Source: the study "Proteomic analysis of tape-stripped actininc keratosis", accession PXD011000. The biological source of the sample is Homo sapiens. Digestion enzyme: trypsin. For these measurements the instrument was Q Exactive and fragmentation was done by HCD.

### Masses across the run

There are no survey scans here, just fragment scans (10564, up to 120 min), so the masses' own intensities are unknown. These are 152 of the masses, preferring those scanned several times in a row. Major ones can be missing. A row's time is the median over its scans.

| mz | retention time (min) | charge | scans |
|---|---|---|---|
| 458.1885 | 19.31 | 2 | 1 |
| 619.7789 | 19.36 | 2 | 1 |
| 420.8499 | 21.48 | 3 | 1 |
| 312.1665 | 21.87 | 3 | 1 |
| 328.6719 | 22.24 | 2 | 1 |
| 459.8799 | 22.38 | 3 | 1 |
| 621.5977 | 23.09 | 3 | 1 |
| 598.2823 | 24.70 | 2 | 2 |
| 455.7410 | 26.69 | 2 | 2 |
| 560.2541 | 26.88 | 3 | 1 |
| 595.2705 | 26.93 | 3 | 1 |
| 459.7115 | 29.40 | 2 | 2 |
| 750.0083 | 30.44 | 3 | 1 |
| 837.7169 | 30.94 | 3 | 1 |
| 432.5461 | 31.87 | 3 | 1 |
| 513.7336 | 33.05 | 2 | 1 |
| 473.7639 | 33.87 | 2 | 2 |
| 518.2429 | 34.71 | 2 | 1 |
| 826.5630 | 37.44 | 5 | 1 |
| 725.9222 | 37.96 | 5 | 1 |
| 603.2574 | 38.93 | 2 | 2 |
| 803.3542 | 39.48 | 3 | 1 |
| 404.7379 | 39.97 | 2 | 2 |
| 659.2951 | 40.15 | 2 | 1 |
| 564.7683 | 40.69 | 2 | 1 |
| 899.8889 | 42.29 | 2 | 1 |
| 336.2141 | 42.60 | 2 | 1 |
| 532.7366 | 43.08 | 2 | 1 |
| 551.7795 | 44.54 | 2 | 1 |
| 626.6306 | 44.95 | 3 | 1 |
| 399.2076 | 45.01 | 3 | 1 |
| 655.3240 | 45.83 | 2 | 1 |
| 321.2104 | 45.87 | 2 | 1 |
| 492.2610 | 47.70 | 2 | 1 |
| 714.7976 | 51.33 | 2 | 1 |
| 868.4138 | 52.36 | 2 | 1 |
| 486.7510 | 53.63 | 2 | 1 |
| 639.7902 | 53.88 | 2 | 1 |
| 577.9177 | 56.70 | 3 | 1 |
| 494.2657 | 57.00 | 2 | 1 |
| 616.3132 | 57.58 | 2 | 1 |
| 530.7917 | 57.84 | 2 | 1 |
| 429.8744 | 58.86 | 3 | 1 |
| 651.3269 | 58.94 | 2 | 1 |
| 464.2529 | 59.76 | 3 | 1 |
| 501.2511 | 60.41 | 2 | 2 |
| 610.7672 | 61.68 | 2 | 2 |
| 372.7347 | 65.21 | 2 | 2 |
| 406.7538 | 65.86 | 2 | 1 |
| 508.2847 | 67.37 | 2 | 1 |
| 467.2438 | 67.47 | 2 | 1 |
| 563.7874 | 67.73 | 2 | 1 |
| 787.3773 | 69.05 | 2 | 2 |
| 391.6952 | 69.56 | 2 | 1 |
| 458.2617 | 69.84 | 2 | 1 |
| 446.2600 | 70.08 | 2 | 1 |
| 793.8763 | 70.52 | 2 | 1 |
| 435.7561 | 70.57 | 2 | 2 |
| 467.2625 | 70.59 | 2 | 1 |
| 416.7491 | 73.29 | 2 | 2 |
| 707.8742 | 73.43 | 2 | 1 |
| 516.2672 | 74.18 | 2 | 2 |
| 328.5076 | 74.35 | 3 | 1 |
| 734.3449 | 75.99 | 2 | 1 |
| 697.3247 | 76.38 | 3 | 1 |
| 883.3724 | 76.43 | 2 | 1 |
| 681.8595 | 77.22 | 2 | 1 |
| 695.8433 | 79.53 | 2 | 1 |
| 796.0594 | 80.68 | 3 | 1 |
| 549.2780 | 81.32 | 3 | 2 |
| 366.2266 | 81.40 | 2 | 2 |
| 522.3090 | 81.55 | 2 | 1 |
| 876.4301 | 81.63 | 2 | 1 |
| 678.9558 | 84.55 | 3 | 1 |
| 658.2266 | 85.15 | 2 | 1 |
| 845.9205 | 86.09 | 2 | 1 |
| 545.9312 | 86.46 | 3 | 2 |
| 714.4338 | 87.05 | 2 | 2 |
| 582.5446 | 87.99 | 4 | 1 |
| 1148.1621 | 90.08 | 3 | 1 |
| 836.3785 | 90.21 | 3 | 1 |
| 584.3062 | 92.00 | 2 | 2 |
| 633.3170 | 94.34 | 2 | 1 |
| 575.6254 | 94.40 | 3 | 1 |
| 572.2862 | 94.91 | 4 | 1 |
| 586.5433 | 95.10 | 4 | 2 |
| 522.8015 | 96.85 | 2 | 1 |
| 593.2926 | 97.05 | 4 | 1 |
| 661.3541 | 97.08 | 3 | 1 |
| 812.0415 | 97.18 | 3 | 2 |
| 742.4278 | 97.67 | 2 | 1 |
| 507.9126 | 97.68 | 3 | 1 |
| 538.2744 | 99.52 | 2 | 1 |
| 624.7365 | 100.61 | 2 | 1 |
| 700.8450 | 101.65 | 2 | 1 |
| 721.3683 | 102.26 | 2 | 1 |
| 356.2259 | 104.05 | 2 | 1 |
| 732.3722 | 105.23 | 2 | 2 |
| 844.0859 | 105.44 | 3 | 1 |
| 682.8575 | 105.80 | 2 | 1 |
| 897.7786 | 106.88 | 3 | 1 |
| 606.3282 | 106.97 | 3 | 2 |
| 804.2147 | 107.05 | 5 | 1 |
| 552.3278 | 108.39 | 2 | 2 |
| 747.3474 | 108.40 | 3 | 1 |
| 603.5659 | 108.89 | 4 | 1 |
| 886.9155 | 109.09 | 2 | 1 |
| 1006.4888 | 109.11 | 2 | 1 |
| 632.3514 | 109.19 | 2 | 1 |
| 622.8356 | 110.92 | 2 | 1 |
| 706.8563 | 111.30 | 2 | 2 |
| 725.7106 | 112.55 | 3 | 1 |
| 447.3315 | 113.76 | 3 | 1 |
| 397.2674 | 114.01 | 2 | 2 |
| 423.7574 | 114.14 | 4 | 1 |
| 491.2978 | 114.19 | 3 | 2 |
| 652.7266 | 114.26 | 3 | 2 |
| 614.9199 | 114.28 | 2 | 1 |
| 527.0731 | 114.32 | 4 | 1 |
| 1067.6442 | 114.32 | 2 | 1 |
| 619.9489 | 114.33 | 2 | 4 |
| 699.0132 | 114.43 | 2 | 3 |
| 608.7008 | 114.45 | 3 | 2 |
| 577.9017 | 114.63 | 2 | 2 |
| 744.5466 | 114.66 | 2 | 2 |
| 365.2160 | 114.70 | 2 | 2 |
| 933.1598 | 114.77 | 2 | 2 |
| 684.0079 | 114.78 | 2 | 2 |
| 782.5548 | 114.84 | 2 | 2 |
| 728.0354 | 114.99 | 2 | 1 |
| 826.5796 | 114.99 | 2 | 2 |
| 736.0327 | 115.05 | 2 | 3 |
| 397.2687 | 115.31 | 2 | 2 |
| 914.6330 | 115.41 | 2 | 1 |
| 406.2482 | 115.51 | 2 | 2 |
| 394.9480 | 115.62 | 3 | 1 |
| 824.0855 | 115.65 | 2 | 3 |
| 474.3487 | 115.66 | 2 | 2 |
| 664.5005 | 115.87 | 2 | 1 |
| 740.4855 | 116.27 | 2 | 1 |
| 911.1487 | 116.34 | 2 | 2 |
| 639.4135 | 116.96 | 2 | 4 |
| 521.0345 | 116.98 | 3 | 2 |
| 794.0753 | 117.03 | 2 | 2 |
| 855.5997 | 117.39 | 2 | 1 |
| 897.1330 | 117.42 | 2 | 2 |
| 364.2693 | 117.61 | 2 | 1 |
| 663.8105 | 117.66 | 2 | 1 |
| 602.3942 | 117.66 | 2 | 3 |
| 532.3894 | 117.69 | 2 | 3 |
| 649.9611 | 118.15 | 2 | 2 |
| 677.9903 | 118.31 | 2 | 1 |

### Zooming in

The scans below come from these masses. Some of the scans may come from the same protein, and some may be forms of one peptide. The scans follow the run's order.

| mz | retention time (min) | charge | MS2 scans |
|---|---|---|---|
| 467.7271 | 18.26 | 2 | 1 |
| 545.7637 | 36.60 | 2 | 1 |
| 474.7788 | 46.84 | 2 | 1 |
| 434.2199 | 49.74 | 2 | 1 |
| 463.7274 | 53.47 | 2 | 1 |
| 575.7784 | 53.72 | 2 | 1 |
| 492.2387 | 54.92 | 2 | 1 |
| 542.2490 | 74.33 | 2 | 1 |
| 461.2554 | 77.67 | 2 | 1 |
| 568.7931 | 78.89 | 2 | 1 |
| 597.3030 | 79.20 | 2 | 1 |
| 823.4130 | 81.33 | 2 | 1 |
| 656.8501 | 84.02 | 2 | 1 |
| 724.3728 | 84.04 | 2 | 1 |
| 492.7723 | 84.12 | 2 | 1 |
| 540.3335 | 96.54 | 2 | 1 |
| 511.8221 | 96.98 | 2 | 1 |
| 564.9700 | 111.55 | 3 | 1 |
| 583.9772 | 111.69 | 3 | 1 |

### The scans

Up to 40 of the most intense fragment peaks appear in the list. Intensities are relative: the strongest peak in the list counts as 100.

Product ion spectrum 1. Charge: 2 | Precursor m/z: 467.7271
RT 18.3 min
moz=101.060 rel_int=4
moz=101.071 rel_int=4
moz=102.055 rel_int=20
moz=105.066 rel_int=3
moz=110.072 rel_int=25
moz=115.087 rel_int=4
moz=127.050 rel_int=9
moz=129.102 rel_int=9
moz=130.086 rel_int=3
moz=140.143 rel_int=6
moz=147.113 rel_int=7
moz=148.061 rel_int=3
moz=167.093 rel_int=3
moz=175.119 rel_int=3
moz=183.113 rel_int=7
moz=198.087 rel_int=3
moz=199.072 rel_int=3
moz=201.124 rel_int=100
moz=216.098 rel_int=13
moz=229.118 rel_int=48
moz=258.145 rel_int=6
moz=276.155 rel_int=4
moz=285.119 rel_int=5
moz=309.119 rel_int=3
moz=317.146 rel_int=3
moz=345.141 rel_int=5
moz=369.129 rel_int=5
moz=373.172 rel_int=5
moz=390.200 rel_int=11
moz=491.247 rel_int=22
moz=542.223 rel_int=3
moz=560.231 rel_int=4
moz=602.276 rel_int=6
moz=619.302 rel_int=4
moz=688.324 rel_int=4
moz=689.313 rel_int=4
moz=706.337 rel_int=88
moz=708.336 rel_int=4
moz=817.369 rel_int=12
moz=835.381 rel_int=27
Putative IDs:
- VESQTNEK | 99%
Protein: Serpin B3 (SERPINB3, P29508) (or a close relative)
Explained peaks: 101.071 imm. Q, 102.055 imm. E, 129.102 y1-H2O, 130.086 y1-NH3, 147.113 y1, 198.087 internal SQ-H2O, 201.124 a2, 216.098 internal SQ, 229.118 b2, 258.145 y2-H2O, 276.155 y2, 317.146 internal SQT, 345.141 internal ESQ, 373.172 y3-NH3, 390.200 y3, 491.247 y4, 602.276 y5-NH3, 619.302 y5, 688.324 y6-H2O, 689.313 y6-NH3, 706.337 y6, 817.369 y7-H2O, 835.381 y7

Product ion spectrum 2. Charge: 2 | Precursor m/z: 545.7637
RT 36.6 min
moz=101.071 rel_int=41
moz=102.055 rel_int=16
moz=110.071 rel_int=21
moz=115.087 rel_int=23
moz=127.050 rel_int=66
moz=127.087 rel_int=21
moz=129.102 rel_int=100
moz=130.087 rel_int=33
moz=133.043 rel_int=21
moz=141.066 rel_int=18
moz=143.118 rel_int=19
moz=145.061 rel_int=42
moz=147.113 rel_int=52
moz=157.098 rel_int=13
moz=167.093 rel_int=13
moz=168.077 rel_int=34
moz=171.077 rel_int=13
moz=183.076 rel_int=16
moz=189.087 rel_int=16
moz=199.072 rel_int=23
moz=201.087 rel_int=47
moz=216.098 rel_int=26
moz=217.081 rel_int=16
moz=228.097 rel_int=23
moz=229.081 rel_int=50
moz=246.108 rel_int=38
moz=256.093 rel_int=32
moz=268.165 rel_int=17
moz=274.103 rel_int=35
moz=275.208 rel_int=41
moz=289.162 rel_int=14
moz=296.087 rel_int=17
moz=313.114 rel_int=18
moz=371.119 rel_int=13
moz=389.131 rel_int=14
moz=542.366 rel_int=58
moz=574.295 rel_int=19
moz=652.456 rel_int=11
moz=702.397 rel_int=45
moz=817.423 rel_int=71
Putative IDs:
- [+57.0215]-DTDC[+57.0215]PGIKK | 65%
- D[+57.0215]TDC[+57.0215]PGIKK | 5%
Protein: Elafin (PI3, P19957), if the peptide is right
Explained peaks (first sequence): 129.102 y1-H2O, 130.087 y1-NH3, 133.043 imm. C(cam), 145.061 a1, 147.113 y1, 246.108 a2, 256.093 b2-H2O, 268.165 internal PGI, 274.103 b2, 275.208 y2, 371.119 b3-H2O, 389.131 b3, 542.366 y5, 702.397 y6, 817.423 y7

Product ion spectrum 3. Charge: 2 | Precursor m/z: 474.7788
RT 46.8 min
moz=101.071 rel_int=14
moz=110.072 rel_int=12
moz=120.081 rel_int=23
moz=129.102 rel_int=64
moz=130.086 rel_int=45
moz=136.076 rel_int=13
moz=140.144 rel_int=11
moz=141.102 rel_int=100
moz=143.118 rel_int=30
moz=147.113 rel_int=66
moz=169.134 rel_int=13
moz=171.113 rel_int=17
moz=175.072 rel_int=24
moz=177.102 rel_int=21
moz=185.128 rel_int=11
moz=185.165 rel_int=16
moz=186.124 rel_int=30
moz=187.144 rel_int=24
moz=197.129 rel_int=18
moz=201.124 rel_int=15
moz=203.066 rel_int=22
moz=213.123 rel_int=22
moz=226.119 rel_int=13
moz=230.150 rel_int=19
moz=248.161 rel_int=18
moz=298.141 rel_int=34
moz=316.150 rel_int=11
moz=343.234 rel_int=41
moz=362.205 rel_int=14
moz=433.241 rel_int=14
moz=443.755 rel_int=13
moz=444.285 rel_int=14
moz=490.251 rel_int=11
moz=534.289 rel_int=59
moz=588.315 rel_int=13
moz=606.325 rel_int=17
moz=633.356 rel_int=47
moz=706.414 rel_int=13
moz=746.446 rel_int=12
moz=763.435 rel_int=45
Putative IDs:
- [+57.0215]-KGYVTPVK | 80%
- K[+57.0215]GYVTPVK | 5%
Protein: Cathepsin L2 (CTSV, O60911) (or a close relative)
Explained peaks (first sequence): 129.102 y1-H2O, 130.086 y1-NH3, 136.076 imm. Y, 147.113 y1, 186.124 b1, 226.119 b2-NH3, 343.234 y3, 444.285 y4, 588.315 b5-H2O, 606.325 b5, 706.414 y6, 763.435 y7

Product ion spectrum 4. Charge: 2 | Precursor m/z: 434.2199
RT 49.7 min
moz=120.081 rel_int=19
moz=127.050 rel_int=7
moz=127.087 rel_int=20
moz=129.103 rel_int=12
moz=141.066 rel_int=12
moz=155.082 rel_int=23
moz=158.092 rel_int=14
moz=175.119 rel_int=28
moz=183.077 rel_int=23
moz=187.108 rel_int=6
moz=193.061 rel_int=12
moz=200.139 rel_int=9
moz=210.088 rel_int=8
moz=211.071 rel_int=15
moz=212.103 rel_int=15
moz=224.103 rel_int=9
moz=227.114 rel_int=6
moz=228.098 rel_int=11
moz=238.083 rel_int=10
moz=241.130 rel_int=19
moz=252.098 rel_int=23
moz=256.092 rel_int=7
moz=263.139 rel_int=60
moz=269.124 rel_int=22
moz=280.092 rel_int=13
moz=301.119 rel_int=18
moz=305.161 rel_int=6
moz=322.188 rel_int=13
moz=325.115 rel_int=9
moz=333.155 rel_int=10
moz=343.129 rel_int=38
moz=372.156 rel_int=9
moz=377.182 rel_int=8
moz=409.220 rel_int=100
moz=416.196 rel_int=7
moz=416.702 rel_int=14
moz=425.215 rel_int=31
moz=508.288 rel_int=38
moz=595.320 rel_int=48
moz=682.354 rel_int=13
Putative IDs:
- [+57.0215]-QSSVSFR | 85%
Protein: Keratin, type II cytoskeletal 5 (KRT5, P13647) (or a close relative)
Explained peaks: 120.081 imm. F, 158.092 a1, 175.119 y1, 187.108 internal SV, 256.092 b2-NH3, 305.161 y2-NH3, 322.188 y2, 343.129 b3-NH3, 409.220 y3, 425.215 precursor-H2O²⁺, 508.288 y4, 595.320 y5, 682.354 y6

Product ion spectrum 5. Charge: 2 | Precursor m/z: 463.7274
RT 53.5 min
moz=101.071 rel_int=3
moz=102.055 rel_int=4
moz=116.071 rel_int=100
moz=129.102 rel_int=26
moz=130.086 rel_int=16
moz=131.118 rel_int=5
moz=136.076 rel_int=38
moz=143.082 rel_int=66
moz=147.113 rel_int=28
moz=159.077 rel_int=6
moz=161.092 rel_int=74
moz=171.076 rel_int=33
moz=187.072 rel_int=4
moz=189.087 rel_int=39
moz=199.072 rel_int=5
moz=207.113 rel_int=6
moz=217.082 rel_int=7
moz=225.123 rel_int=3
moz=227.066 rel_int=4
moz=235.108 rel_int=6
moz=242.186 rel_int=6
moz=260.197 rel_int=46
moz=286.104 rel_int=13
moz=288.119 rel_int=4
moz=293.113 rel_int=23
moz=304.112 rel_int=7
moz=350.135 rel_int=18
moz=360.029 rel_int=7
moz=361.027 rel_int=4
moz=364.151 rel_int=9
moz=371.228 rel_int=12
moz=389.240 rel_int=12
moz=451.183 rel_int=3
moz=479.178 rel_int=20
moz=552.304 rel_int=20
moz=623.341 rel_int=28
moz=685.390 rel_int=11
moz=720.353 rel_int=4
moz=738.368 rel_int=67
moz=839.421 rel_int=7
Putative IDs:
- STDAYELK | 99%
Protein: Serpin B3 (SERPINB3, P29508) (or a close relative)
Explained peaks: 102.055 imm. E, 129.102 y1-H2O, 130.086 y1-NH3, 136.076 imm. Y, 147.113 y1, 159.077 internal DA-CO, 161.092 a2, 171.076 b2-H2O, 187.072 internal DA, 189.087 b2, 199.072 internal TD-H2O, 207.113 internal AY-CO, 217.082 internal TD, 235.108 internal AY, 242.186 y2-H2O, 260.197 y2, 286.104 b3-H2O, 288.119 internal TDA, 293.113 internal YE, 304.112 b3, 350.135 internal DAY, 364.151 internal AYE, 371.228 y3-H2O, 389.240 y3, 451.183 internal TDAY, 479.178 internal DAYE, 552.304 y4, 623.341 y5, 720.353 y6-H2O, 738.368 y6, 839.421 y7

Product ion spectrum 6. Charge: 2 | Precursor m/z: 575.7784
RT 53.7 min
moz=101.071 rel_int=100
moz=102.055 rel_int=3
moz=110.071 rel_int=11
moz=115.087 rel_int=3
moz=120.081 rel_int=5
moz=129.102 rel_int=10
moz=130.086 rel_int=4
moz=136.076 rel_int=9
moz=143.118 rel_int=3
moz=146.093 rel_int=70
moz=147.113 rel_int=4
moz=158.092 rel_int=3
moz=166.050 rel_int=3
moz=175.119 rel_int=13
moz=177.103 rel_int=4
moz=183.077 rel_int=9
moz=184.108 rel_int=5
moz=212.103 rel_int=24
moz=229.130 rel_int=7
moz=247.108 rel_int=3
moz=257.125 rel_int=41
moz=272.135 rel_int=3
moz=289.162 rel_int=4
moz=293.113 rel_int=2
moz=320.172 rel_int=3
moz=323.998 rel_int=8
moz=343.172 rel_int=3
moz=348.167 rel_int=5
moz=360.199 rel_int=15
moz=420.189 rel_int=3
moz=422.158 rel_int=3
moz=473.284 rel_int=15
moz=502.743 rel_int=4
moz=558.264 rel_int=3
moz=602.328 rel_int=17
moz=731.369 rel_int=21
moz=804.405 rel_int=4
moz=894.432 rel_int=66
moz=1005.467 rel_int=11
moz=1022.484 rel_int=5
Putative IDs:
- [+57.0215]-AQYEEIANR | 90%
Protein: Keratin, type II cytoskeletal 5 (KRT5, P13647) (or a close relative)
Explained peaks: 101.071 a1, 102.055 imm. E, 136.076 imm. Y, 158.092 y1-NH3, 175.119 y1, 229.130 a2, 257.125 b2, 272.135 y2-NH3, 289.162 y2, 293.113 internal YE, 343.172 y3-NH3, 360.199 y3, 420.189 b3, 422.158 internal YEE, 473.284 y4, 502.743 y8-H2O²⁺, 602.328 y5, 731.369 y6, 894.432 y7, 1005.467 y8-NH3, 1022.484 y8

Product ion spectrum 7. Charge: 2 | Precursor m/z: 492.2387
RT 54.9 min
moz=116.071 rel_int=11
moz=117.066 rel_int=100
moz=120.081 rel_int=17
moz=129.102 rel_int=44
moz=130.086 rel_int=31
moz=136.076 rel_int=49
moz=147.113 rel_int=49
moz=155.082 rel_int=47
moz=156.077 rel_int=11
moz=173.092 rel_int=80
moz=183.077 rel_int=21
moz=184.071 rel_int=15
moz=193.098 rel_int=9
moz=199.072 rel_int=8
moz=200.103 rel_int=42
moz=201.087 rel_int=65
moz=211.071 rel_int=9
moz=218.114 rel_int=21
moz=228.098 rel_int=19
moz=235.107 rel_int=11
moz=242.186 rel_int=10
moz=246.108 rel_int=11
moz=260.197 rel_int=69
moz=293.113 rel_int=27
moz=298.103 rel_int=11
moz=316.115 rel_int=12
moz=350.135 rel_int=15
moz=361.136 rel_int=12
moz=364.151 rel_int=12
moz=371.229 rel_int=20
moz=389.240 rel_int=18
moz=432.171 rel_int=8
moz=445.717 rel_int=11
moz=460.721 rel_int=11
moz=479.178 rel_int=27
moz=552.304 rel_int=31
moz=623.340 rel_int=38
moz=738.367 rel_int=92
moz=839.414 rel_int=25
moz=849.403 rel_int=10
Compared with scan 5, this peptide measures about 57.02 Da heavier. Recurring here: scan 5's y1, y2, y3, y4, y5, y6 and y7. Shifted by that mass: scan 5's b2 to 246.108, b3 to 361.136.
Putative IDs:
- [+57.0215]-STDAYELK | 90%
Protein: Serpin B3 (SERPINB3, P29508) (or a close relative)
Explained peaks: 117.066 a1, 129.102 y1-H2O, 130.086 y1-NH3, 136.076 imm. Y, 147.113 y1, 218.114 a2, 228.098 b2-H2O, 235.107 internal AY, 242.186 y2-H2O, 246.108 b2, 260.197 y2, 293.113 internal YE, 350.135 internal DAY, 361.136 b3, 364.151 internal AYE, 371.229 y3-H2O, 389.240 y3, 432.171 b4, 479.178 internal DAYE, 552.304 y4, 623.340 y5, 738.367 y6, 839.414 y7

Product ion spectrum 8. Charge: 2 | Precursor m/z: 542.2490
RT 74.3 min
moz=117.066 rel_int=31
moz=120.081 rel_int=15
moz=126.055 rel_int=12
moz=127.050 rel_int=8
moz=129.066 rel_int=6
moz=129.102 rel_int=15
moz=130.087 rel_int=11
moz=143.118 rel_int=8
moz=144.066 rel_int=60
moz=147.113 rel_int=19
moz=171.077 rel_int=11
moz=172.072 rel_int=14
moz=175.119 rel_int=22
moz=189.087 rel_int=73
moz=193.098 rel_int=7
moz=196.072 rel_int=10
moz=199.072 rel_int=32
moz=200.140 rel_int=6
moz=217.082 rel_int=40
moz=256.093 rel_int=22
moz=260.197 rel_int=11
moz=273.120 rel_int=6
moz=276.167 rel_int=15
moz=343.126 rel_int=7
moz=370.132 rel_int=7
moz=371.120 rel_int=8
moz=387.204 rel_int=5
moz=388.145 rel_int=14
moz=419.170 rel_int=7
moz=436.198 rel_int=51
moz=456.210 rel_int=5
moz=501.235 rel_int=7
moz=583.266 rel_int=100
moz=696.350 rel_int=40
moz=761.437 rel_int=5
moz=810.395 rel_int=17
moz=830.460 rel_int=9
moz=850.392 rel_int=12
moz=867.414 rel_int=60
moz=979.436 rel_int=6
Putative IDs:
- DTGNLFC[+57.0215]TR | 99%
Protein: Desmocollin-3 (DSC3, Q14574)
Explained peaks: 120.081 imm. F, 172.072 internal GN, 175.119 y1, 189.087 a2, 199.072 b2-H2O, 217.082 b2, 256.093 b3-H2O, 273.120 internal TGN, 276.167 y2, 370.132 b4-H2O, 371.120 b4-NH3, 388.145 b4, 419.170 y3-NH3, 436.198 y3, 501.235 b5, 583.266 y4, 696.350 y5, 810.395 y6, 850.392 y7-NH3, 867.414 y7

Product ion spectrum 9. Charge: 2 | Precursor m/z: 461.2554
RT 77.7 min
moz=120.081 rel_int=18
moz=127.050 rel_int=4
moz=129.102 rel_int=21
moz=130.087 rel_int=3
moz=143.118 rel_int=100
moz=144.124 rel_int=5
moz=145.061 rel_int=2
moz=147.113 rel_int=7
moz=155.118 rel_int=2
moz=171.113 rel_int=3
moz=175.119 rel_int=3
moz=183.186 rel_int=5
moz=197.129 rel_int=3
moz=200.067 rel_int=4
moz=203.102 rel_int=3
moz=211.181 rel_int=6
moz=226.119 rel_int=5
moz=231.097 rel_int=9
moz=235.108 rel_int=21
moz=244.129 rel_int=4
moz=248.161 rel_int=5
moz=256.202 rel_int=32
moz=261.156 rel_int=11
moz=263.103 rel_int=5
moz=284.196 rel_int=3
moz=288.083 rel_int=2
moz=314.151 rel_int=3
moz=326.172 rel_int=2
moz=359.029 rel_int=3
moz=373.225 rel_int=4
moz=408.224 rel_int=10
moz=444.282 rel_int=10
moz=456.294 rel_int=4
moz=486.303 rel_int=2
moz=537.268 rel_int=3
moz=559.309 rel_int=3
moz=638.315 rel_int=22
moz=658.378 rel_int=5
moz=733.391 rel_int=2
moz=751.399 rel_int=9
Putative IDs:
- [+57.0215]-LLTEFNK | 90%
Protein: Serpin B3 (SERPINB3, P29508) (or a close relative)
Explained peaks: 120.081 imm. F, 129.102 y1-H2O, 130.087 y1-NH3, 143.118 a1, 147.113 y1, 171.113 b1, 203.102 internal TE-CO, 231.097 internal TE, 244.129 y2-NH3, 256.202 a2, 261.156 y2, 284.196 b2, 408.224 y3, 537.268 y4, 638.315 y5, 733.391 y6-H2O, 751.399 y6

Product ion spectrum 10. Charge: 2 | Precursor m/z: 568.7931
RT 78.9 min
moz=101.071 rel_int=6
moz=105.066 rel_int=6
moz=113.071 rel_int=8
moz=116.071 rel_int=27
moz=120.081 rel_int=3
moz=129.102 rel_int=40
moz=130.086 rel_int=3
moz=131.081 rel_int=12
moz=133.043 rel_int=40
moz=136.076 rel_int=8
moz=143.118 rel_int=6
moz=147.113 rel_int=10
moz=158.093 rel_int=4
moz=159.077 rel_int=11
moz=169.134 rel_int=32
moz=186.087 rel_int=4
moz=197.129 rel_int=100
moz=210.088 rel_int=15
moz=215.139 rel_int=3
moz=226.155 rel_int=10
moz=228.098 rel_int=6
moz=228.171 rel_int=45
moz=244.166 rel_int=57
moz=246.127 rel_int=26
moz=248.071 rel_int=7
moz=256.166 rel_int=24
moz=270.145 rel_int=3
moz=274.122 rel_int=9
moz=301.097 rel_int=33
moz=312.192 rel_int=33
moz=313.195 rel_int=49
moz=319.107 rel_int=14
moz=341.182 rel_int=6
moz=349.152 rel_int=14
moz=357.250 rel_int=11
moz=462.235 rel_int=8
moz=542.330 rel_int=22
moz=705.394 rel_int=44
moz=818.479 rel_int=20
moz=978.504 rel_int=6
Putative IDs:
- ASC[+57.0215]LYGQLPK | 99%
Protein: Glutathione S-transferase P (GSTP1, P09211)
Explained peaks: 101.071 imm. Q, 129.102 y1-H2O, 130.086 y1-NH3, 131.081 a2, 133.043 imm. C(cam), 136.076 imm. Y, 147.113 y1, 159.077 b2, 226.155 y2-H2O, 244.166 y2, 301.097 b3-H2O, 319.107 b3, 349.152 internal YGQ, 357.250 y3, 462.235 internal LYGQ, 542.330 y5, 705.394 y6, 818.479 y7, 978.504 y8

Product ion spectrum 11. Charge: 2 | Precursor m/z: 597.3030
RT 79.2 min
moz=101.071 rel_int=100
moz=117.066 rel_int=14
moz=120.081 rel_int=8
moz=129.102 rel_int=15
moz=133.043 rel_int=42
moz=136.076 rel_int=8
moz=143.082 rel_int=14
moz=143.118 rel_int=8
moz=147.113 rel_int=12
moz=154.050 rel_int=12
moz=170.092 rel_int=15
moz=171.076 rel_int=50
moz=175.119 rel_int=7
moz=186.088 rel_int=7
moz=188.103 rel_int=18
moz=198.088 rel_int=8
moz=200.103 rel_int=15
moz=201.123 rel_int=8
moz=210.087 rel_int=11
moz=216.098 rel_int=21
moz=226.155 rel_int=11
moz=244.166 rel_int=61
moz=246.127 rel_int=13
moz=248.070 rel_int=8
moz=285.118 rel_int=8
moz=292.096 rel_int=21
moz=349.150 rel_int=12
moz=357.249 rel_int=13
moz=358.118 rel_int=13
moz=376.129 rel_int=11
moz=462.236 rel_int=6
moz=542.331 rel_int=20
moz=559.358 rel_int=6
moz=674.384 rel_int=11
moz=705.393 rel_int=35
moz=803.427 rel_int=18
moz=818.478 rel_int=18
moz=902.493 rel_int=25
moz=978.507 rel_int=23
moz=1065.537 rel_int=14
Compared with scan 10, the neutral mass is about 57.02 Da heavier. Shared peaks include scan 10's y1, y2, y3, y5, y6, y7 and y8. Moved by the same mass: scan 10's b2 to 216.098, b3 to 376.129.
Putative IDs:
- [+57.0215]-ASC[+57.0215]LYGQLPK | 85%
Protein: Glutathione S-transferase P (GSTP1, P09211)
Explained peaks: 101.071 a1, 129.102 y1-H2O, 133.043 imm. C(cam), 136.076 imm. Y, 147.113 y1, 186.088 internal GQ, 188.103 a2, 198.088 b2-H2O, 216.098 b2, 226.155 y2-H2O, 244.166 y2, 248.070 internal SC[+57.0215], 349.150 internal YGQ, 357.249 y3, 358.118 b3-H2O, 376.129 b3, 462.236 internal LYGQ, 542.331 y5, 705.393 y6, 818.478 y7, 978.507 y8, 1065.537 y9

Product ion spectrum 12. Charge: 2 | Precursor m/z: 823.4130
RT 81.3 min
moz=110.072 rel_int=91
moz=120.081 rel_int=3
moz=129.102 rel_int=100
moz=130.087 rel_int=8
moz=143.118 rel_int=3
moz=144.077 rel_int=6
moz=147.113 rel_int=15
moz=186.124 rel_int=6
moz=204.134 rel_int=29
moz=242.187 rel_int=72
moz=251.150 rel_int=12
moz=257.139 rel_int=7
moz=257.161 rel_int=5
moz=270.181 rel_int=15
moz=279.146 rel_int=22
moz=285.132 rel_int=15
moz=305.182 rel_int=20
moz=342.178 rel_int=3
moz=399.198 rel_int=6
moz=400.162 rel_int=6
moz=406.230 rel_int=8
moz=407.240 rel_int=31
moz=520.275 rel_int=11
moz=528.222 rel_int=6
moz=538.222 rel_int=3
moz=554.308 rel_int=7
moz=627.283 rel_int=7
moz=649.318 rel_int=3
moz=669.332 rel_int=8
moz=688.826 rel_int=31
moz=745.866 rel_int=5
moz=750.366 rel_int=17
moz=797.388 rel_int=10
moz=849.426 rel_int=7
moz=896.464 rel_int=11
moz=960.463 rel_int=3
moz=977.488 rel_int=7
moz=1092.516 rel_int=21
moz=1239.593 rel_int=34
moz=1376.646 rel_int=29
Putative IDs:
- [+57.0215]-VLHFDQVTENTTGK | 70%
Protein: Serpin B3 (SERPINB3, P29508), if the peptide is right
Explained peaks: 110.072 imm. H, 120.081 imm. F, 129.102 a1, 130.087 y1-NH3, 147.113 y1, 186.124 y2-H2O, 204.134 y2, 242.187 a2, 251.150 internal LH, 270.181 b2, 305.182 y3, 400.162 internal HFD, 406.230 y4, 407.240 b3, 520.275 y5, 528.222 internal HFDQ, 554.308 b4, 649.318 y6, 669.332 b5, 688.826 y12²⁺, 750.366 y7, 797.388 b6, 849.426 y8, 896.464 b7, 960.463 y9-NH3, 977.488 y9, 1092.516 y10, 1239.593 y11, 1376.646 y12

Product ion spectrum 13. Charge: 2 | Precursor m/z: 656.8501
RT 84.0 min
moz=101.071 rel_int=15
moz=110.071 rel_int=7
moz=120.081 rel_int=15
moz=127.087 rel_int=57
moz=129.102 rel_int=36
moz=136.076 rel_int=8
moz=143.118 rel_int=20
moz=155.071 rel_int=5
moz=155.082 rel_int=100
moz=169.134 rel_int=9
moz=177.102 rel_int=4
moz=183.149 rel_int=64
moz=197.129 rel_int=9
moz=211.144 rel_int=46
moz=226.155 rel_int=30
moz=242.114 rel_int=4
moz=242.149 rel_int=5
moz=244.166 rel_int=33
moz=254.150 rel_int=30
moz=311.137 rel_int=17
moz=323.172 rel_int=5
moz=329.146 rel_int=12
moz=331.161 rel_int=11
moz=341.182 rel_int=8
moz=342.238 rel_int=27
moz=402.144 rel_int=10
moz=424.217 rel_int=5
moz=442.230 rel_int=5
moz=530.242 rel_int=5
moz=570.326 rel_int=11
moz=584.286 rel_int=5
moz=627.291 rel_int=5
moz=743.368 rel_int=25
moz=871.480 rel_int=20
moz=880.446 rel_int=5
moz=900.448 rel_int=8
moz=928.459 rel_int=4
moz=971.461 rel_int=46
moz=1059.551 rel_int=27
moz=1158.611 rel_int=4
Putative IDs:
- GPVSTKPGSC[+57.0215]PII | 99%
Protein: Elafin (PI3, P19957)
Explained peaks: 127.087 a2, 155.082 b2, 169.134 internal PV-CO, 183.149 internal PI-CO, 197.129 internal PV, 211.144 internal PI, 226.155 a3, 242.114 internal PGS, 254.150 b3, 323.172 b4-H2O, 341.182 b4, 342.238 y3, 402.144 internal PGSC[+57.0215], 424.217 b5-H2O, 442.230 b5, 570.326 b6, 743.368 y7, 971.461 b10, 1059.551 y10, 1158.611 y11

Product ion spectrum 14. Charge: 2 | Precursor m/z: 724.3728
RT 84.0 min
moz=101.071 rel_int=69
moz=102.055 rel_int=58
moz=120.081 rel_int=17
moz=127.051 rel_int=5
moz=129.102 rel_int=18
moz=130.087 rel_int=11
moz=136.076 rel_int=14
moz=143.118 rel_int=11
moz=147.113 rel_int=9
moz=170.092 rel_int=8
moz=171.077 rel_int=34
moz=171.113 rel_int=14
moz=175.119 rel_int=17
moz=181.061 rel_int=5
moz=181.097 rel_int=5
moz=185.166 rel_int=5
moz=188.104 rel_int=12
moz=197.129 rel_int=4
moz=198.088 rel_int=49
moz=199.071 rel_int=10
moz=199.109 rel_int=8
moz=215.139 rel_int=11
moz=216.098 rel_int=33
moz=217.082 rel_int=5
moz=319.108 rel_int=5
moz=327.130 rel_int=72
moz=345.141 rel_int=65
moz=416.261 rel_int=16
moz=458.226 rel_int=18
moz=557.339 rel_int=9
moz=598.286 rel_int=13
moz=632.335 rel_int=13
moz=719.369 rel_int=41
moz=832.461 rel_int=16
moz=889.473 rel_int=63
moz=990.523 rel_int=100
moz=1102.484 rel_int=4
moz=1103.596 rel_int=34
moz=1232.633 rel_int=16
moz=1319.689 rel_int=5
Putative IDs:
- [+57.0215]-ASEITGLSSEGLAR | 90%
Protein: Three prime repair exonuclease 2 (TREX2, Q9BQ50)
Explained peaks: 101.071 a1, 102.055 imm. E, 143.118 internal GL-CO, 171.113 internal GL, 175.119 y1, 188.104 a2, 197.129 internal IT-H2O, 198.088 b2-H2O, 199.071 internal SE-H2O, 215.139 internal IT, 216.098 b2, 217.082 internal SE, 327.130 b3-H2O, 345.141 b3, 416.261 y4, 458.226 b4, 598.286 b6-H2O, 632.335 y6, 719.369 y7, 832.461 y8, 889.473 y9, 990.523 y10, 1103.596 y11, 1319.689 y13

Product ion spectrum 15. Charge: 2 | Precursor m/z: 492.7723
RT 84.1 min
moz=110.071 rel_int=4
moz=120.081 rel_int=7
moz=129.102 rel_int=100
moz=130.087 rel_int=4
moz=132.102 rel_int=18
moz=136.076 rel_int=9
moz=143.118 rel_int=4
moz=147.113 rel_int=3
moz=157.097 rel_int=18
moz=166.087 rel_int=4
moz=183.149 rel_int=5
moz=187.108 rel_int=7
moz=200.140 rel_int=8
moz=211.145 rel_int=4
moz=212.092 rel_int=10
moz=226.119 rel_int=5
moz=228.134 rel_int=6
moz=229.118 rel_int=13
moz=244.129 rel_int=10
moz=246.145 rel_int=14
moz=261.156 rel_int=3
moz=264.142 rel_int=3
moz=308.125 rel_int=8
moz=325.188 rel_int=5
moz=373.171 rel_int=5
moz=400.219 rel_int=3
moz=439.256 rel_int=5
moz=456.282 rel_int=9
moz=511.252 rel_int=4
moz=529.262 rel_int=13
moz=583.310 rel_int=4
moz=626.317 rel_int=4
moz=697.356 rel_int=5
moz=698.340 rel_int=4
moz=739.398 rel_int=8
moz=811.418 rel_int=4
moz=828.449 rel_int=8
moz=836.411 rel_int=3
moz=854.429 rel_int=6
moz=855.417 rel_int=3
Putative IDs:
- GVDKEPLNL | 99%
Protein: Desmocollin-3 (DSC3, Q14574)
Explained peaks: 129.102 a2, 132.102 y1, 157.097 b2, 183.149 internal PL-CO, 211.145 internal PL, 228.134 y2-H2O, 229.118 y2-NH3, 244.129 a3, 246.145 y2, 325.188 internal PLN, 373.171 internal DKE, 400.219 b4, 439.256 y4-NH3, 456.282 y4, 511.252 b5-H2O, 529.262 b5, 626.317 b6, 739.398 b7, 811.418 y7-NH3, 828.449 y7, 836.411 b8-NH3

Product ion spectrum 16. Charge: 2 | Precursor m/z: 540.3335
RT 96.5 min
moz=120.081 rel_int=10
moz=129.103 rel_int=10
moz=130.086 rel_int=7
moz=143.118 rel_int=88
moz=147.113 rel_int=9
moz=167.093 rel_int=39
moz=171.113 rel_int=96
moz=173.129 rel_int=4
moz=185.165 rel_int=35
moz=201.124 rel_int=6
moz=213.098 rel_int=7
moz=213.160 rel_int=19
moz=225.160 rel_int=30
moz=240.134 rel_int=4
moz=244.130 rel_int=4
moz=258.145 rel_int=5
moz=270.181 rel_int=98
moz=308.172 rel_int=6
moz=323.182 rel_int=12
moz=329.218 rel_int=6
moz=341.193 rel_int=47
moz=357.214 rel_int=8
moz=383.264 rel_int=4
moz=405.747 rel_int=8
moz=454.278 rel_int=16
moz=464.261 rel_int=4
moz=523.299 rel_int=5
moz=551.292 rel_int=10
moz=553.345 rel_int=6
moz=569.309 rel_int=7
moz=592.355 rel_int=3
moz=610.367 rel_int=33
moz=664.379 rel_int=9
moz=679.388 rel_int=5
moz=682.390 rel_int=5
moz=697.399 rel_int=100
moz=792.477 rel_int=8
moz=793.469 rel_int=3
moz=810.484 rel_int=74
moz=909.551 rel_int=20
Putative IDs:
- GLVLSGVLH[+57.0215]K | 90%
Protein: Serpin B3 (SERPINB3, P29508)
Explained peaks: 129.103 y1-H2O, 130.086 y1-NH3, 143.118 a2, 147.113 y1, 171.113 b2, 173.129 internal LS-CO, 185.165 internal LV-CO, 201.124 internal LS, 213.160 internal LV, 240.134 internal LSG-H2O, 244.130 internal SGV, 258.145 internal LSG, 270.181 b3, 308.172 internal LH[+57.0215], 323.182 y2-H2O, 341.193 y2, 357.214 internal VLSG, 383.264 b4, 405.747 y7²⁺, 454.278 y3, 464.261 internal GVLH[+57.0215], 553.345 y4, 610.367 y5, 679.388 y6-H2O, 697.399 y6, 792.477 y7-H2O, 810.484 y7, 909.551 y8

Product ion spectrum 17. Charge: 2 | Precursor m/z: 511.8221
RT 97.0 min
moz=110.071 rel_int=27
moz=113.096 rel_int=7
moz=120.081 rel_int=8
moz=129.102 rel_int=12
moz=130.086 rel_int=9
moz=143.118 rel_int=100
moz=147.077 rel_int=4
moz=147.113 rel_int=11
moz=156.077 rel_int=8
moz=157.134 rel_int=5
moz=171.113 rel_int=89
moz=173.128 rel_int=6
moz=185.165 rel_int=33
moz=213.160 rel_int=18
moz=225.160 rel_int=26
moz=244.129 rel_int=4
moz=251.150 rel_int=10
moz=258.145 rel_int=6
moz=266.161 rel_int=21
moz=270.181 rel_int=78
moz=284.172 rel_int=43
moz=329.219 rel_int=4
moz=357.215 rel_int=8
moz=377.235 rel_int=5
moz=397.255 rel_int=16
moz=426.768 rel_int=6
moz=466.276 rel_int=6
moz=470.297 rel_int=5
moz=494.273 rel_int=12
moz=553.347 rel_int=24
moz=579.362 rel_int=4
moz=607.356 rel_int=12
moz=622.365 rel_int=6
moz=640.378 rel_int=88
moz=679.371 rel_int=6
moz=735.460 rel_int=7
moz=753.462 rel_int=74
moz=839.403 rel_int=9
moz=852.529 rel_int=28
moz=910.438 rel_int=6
Relative to scan 16, the neutral mass is about 57.02 Da lighter. Shared peaks include scan 16's b2, b3 and y1. Moved by the same mass: that scan's y2 to 284.172, y3 to 397.255, y5 to 553.347, y6 to 640.378, y7 to 753.462.
Putative IDs:
- GLVLSGVLHK | 99%
Protein: Serpin B3 (SERPINB3, P29508)
Explained peaks: 110.071 imm. H, 129.102 y1-H2O, 130.086 y1-NH3, 143.118 a2, 147.113 y1, 171.113 b2, 185.165 internal LV-CO, 213.160 internal LV, 244.129 internal SGV, 251.150 internal LH, 258.145 internal LSG, 266.161 y2-H2O, 270.181 b3, 284.172 y2, 357.215 internal VLSG, 377.235 y7²⁺, 397.255 y3, 426.768 y8²⁺, 470.297 b5, 553.347 y5, 622.365 y6-H2O, 640.378 y6, 753.462 y7, 852.529 y8

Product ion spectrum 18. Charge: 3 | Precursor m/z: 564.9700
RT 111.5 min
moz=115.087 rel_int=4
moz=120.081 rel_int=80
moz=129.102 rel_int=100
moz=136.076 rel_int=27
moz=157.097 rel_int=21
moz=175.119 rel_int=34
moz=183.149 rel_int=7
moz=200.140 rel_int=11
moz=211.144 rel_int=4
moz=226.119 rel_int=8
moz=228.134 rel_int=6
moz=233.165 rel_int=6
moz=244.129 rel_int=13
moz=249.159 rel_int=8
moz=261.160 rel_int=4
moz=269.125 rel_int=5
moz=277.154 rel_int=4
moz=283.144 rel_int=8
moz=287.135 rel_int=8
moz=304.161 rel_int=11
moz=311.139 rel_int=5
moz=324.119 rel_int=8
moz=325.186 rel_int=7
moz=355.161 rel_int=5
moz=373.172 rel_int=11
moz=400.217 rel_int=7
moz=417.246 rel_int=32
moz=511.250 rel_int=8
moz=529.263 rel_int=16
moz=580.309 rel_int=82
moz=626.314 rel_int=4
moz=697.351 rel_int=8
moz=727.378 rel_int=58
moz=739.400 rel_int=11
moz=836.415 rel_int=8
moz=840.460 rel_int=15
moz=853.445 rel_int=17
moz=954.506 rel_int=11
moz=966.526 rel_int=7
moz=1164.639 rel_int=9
Against scan 15, the neutral mass is about 708.36 Da heavier. Recurring here: scan 15's b2, b4, b5, b6 and b7. Shifted by that mass: scan 15's y1 to 840.460 (y6 here), y2 to 954.506 (y7 here), y4 to 1164.639 (y9 here).
Putative IDs:
- GVDKEPLNLFYIER | 99%
Protein: Desmocollin-3 (DSC3, Q14574)
Explained peaks: 120.081 imm. F, 129.102 a2, 136.076 imm. Y, 157.097 b2, 175.119 y1, 183.149 internal PL-CO, 200.140 internal LN-CO, 211.144 internal PL, 228.134 internal LN, 233.165 internal LF-CO, 244.129 a3, 249.159 internal YI-CO, 261.160 internal LF, 277.154 internal YI, 283.144 internal FY-CO, 287.135 y2-NH3, 304.161 y2, 311.139 internal FY, 325.186 internal PLN, 355.161 internal DKE-H2O, 373.172 internal DKE, 400.217 b4, 417.246 y3, 511.250 b5-H2O, 529.263 b5, 580.309 y4, 626.314 b6, 727.378 y5, 739.400 b7, 836.415 b8-NH3, 840.460 y6, 853.445 b8, 954.506 y7, 966.526 b9, 1164.639 y9

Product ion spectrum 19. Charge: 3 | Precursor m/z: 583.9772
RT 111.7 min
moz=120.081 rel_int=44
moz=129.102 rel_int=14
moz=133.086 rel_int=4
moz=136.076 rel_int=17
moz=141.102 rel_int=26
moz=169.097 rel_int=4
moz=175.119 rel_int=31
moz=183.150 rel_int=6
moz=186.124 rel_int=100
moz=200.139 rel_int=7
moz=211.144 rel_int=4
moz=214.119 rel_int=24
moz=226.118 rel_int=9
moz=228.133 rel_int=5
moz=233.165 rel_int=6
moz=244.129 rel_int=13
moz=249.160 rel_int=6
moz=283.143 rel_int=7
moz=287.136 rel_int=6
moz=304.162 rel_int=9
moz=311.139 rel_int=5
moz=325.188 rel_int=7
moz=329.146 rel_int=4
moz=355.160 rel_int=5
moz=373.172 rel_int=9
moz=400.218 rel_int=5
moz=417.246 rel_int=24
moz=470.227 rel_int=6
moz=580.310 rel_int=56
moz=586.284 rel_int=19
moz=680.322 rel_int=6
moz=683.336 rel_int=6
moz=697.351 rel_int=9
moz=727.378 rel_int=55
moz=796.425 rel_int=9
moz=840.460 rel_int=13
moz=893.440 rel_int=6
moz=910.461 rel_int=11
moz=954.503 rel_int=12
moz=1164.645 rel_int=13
Relative to scan 18, the neutral mass is about 57.02 Da heavier. Shared peaks include that scan's y1, y2, y3, y4, y5, y6, y7 and y9. Shifted by that mass: scan 18's b2 to 214.119, b5 to 586.284, b6 to 683.336, b7 to 796.425, b8 to 910.461.
Putative IDs:
- [+57.0215]-GVDKEPLNLFYIER | 70%
Protein: Desmocollin-3 (DSC3, Q14574), if the peptide is right
Explained peaks: 120.081 imm. F, 136.076 imm. Y, 175.119 y1, 183.150 internal PL-CO, 186.124 a2, 200.139 internal LN-CO, 211.144 internal PL, 214.119 b2, 228.133 internal LN, 244.129 internal DK, 287.136 y2-NH3, 304.162 y2, 311.139 b3-H2O, 325.188 internal PLN, 329.146 b3, 355.160 internal DKE-H2O, 373.172 internal DKE, 400.218 y3-NH3, 417.246 y3, 470.227 internal DKEP, 580.310 y4, 586.284 b5, 683.336 b6, 727.378 y5, 796.425 b7, 840.460 y6, 893.440 b8-NH3, 910.461 b8, 954.503 y7, 1164.645 y9

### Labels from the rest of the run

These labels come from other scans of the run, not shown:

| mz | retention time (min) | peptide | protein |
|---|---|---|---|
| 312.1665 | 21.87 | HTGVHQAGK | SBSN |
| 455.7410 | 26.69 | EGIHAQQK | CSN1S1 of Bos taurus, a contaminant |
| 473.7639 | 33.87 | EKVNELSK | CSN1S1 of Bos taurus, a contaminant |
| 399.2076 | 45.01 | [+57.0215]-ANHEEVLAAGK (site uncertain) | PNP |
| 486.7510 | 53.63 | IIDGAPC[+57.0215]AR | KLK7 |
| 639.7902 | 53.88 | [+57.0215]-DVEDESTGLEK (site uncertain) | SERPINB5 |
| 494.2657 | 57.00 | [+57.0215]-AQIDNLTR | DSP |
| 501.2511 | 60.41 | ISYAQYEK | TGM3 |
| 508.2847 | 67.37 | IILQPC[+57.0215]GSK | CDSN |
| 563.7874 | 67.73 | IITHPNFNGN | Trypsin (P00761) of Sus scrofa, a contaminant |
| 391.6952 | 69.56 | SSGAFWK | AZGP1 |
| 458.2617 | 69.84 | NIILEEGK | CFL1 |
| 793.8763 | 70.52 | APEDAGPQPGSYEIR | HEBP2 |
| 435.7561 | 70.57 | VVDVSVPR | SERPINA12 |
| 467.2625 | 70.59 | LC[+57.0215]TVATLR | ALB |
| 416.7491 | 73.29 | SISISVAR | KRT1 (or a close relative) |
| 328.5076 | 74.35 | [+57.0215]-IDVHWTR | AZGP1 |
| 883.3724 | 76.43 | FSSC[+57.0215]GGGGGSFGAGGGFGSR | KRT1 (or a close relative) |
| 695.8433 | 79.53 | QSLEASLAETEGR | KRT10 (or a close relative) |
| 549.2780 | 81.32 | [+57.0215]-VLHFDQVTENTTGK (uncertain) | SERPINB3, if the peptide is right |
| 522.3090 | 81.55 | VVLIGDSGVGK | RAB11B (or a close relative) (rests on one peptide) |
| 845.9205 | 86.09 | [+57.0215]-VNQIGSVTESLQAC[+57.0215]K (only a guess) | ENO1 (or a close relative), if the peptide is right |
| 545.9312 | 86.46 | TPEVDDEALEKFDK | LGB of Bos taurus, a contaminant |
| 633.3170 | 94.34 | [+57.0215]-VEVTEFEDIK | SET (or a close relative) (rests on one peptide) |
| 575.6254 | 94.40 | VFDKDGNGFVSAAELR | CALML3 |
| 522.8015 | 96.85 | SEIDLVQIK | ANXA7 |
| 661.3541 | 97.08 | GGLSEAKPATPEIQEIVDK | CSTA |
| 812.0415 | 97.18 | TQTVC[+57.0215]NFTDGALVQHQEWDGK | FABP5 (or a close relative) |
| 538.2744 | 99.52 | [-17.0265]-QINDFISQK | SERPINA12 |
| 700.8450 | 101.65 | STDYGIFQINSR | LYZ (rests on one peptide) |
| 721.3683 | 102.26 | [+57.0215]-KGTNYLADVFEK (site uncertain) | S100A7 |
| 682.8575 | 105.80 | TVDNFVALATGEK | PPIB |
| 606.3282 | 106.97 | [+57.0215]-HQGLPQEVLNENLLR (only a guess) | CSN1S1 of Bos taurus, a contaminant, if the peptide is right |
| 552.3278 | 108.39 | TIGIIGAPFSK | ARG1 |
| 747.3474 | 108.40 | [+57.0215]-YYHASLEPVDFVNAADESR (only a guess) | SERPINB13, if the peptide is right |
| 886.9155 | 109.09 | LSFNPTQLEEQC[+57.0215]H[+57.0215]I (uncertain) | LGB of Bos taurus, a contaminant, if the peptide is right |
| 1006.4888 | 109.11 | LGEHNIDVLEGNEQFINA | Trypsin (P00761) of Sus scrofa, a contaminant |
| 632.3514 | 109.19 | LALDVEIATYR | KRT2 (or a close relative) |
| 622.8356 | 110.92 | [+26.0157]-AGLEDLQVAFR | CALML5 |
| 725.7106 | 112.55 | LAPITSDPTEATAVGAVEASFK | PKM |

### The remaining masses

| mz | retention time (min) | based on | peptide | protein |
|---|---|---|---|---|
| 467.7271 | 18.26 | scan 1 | VESQTNEK | SERPINB3 (or a close relative) |
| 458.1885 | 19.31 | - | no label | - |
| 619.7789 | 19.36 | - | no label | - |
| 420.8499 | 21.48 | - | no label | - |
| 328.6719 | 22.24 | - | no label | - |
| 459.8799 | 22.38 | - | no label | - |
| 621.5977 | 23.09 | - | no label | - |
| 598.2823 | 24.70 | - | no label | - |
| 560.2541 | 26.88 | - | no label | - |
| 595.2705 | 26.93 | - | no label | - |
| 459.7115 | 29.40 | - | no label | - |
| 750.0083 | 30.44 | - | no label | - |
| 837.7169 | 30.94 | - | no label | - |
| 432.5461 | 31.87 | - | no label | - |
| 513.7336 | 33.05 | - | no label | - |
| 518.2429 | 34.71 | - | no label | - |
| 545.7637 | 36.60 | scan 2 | [+57.0215]-DTDC[+57.0215]PGIKK (uncertain) | PI3, if the peptide is right |
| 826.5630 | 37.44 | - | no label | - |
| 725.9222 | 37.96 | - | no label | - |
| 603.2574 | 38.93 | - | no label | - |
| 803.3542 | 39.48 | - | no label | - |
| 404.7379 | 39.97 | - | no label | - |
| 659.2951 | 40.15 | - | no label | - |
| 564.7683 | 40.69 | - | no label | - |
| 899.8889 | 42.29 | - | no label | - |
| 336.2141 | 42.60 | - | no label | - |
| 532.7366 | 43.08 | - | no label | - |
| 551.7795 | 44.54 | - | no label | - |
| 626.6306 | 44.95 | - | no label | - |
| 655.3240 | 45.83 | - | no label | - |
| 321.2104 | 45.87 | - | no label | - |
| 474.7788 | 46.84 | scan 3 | [+57.0215]-KGYVTPVK (site uncertain) | CTSV (or a close relative) |
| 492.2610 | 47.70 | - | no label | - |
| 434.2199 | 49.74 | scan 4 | [+57.0215]-QSSVSFR | KRT5 (or a close relative) |
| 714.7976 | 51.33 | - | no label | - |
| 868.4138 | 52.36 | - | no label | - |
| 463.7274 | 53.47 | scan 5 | STDAYELK | SERPINB3 (or a close relative) |
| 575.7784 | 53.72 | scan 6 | [+57.0215]-AQYEEIANR | KRT5 (or a close relative) |
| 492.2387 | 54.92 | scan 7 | [+57.0215]-STDAYELK | SERPINB3 (or a close relative) |
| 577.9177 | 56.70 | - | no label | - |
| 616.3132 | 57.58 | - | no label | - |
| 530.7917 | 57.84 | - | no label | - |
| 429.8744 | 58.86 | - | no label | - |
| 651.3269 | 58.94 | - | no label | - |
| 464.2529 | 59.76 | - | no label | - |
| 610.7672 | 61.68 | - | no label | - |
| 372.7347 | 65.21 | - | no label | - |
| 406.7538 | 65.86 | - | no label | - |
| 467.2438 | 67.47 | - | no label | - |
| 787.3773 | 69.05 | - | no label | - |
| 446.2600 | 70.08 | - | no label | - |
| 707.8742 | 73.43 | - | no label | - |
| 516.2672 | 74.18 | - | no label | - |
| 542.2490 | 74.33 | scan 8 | DTGNLFC[+57.0215]TR | DSC3 |
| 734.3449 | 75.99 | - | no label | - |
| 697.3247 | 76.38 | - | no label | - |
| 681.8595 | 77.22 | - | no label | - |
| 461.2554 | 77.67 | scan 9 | [+57.0215]-LLTEFNK | SERPINB3 (or a close relative) |
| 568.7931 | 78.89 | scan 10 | ASC[+57.0215]LYGQLPK | GSTP1 |
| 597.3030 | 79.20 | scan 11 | [+57.0215]-ASC[+57.0215]LYGQLPK | GSTP1 |
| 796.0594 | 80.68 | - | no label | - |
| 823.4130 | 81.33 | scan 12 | [+57.0215]-VLHFDQVTENTTGK (uncertain) | SERPINB3, if the peptide is right |
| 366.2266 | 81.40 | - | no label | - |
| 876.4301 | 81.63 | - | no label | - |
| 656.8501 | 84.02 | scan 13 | GPVSTKPGSC[+57.0215]PII | PI3 |
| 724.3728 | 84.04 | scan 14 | [+57.0215]-ASEITGLSSEGLAR | TREX2 |
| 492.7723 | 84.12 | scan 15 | GVDKEPLNL | DSC3 |
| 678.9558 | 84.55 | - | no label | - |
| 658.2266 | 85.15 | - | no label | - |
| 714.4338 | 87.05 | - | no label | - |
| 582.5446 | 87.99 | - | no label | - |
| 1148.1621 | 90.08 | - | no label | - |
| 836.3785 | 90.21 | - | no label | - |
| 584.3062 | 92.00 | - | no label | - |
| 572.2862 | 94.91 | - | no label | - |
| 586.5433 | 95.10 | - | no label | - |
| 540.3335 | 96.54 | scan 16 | GLVLSGVLH[+57.0215]K | SERPINB3 |
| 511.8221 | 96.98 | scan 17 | GLVLSGVLHK | SERPINB3 |
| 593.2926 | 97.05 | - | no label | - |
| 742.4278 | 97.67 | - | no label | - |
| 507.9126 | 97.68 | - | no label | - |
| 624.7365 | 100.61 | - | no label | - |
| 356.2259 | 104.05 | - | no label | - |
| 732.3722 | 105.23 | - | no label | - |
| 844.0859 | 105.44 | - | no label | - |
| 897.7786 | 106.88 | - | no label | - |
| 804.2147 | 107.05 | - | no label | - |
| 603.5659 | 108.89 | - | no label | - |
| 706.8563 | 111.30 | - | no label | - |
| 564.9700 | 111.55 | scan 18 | GVDKEPLNLFYIER | DSC3 |
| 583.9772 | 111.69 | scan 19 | [+57.0215]-GVDKEPLNLFYIER (uncertain) | DSC3, if the peptide is right |
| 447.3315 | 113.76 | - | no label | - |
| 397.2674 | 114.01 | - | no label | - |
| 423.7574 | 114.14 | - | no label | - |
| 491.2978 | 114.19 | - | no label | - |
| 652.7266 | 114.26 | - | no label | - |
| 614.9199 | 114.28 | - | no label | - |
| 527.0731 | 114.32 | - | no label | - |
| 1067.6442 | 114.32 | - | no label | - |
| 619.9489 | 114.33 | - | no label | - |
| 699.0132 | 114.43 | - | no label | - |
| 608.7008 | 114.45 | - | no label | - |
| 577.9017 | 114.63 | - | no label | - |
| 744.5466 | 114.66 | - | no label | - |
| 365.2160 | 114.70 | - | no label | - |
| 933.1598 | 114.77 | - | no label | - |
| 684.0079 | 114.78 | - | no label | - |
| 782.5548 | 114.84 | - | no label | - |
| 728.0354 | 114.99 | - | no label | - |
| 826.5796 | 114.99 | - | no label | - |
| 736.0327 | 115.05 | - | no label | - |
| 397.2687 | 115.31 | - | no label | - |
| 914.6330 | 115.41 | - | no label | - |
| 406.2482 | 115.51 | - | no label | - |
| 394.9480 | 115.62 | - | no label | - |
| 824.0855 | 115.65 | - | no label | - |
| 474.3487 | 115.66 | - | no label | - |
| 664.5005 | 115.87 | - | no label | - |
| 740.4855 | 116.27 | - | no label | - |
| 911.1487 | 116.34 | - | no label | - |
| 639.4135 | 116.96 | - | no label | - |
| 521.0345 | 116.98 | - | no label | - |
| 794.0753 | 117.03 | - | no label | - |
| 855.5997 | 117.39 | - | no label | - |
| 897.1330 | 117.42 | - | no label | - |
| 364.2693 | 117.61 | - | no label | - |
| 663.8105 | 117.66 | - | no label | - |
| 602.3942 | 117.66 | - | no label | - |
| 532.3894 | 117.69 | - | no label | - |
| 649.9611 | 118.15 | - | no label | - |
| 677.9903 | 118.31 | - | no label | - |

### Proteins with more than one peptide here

- Scans 1, 5, 7, 9, 16 and 17: 4 peptides of Serpin B3 (SERPINB3, P29508). These scans cover residues 88-102, 151-158 and 322-331 of its 390 residues. 3 of the peptides could also come from a close relative. Scan 12 may belong here too.
- Scans 4 and 6: 2 peptides of Keratin, type II cytoskeletal 5 (KRT5, P13647). These scans cover residues 4-10 and 344-352 of its 590 residues.
- Scans 8, 15 and 18: 3 peptides of Desmocollin-3 (DSC3, Q14574). These scans cover residues 177-199 of its 896 residues. Scan 19 may belong here too.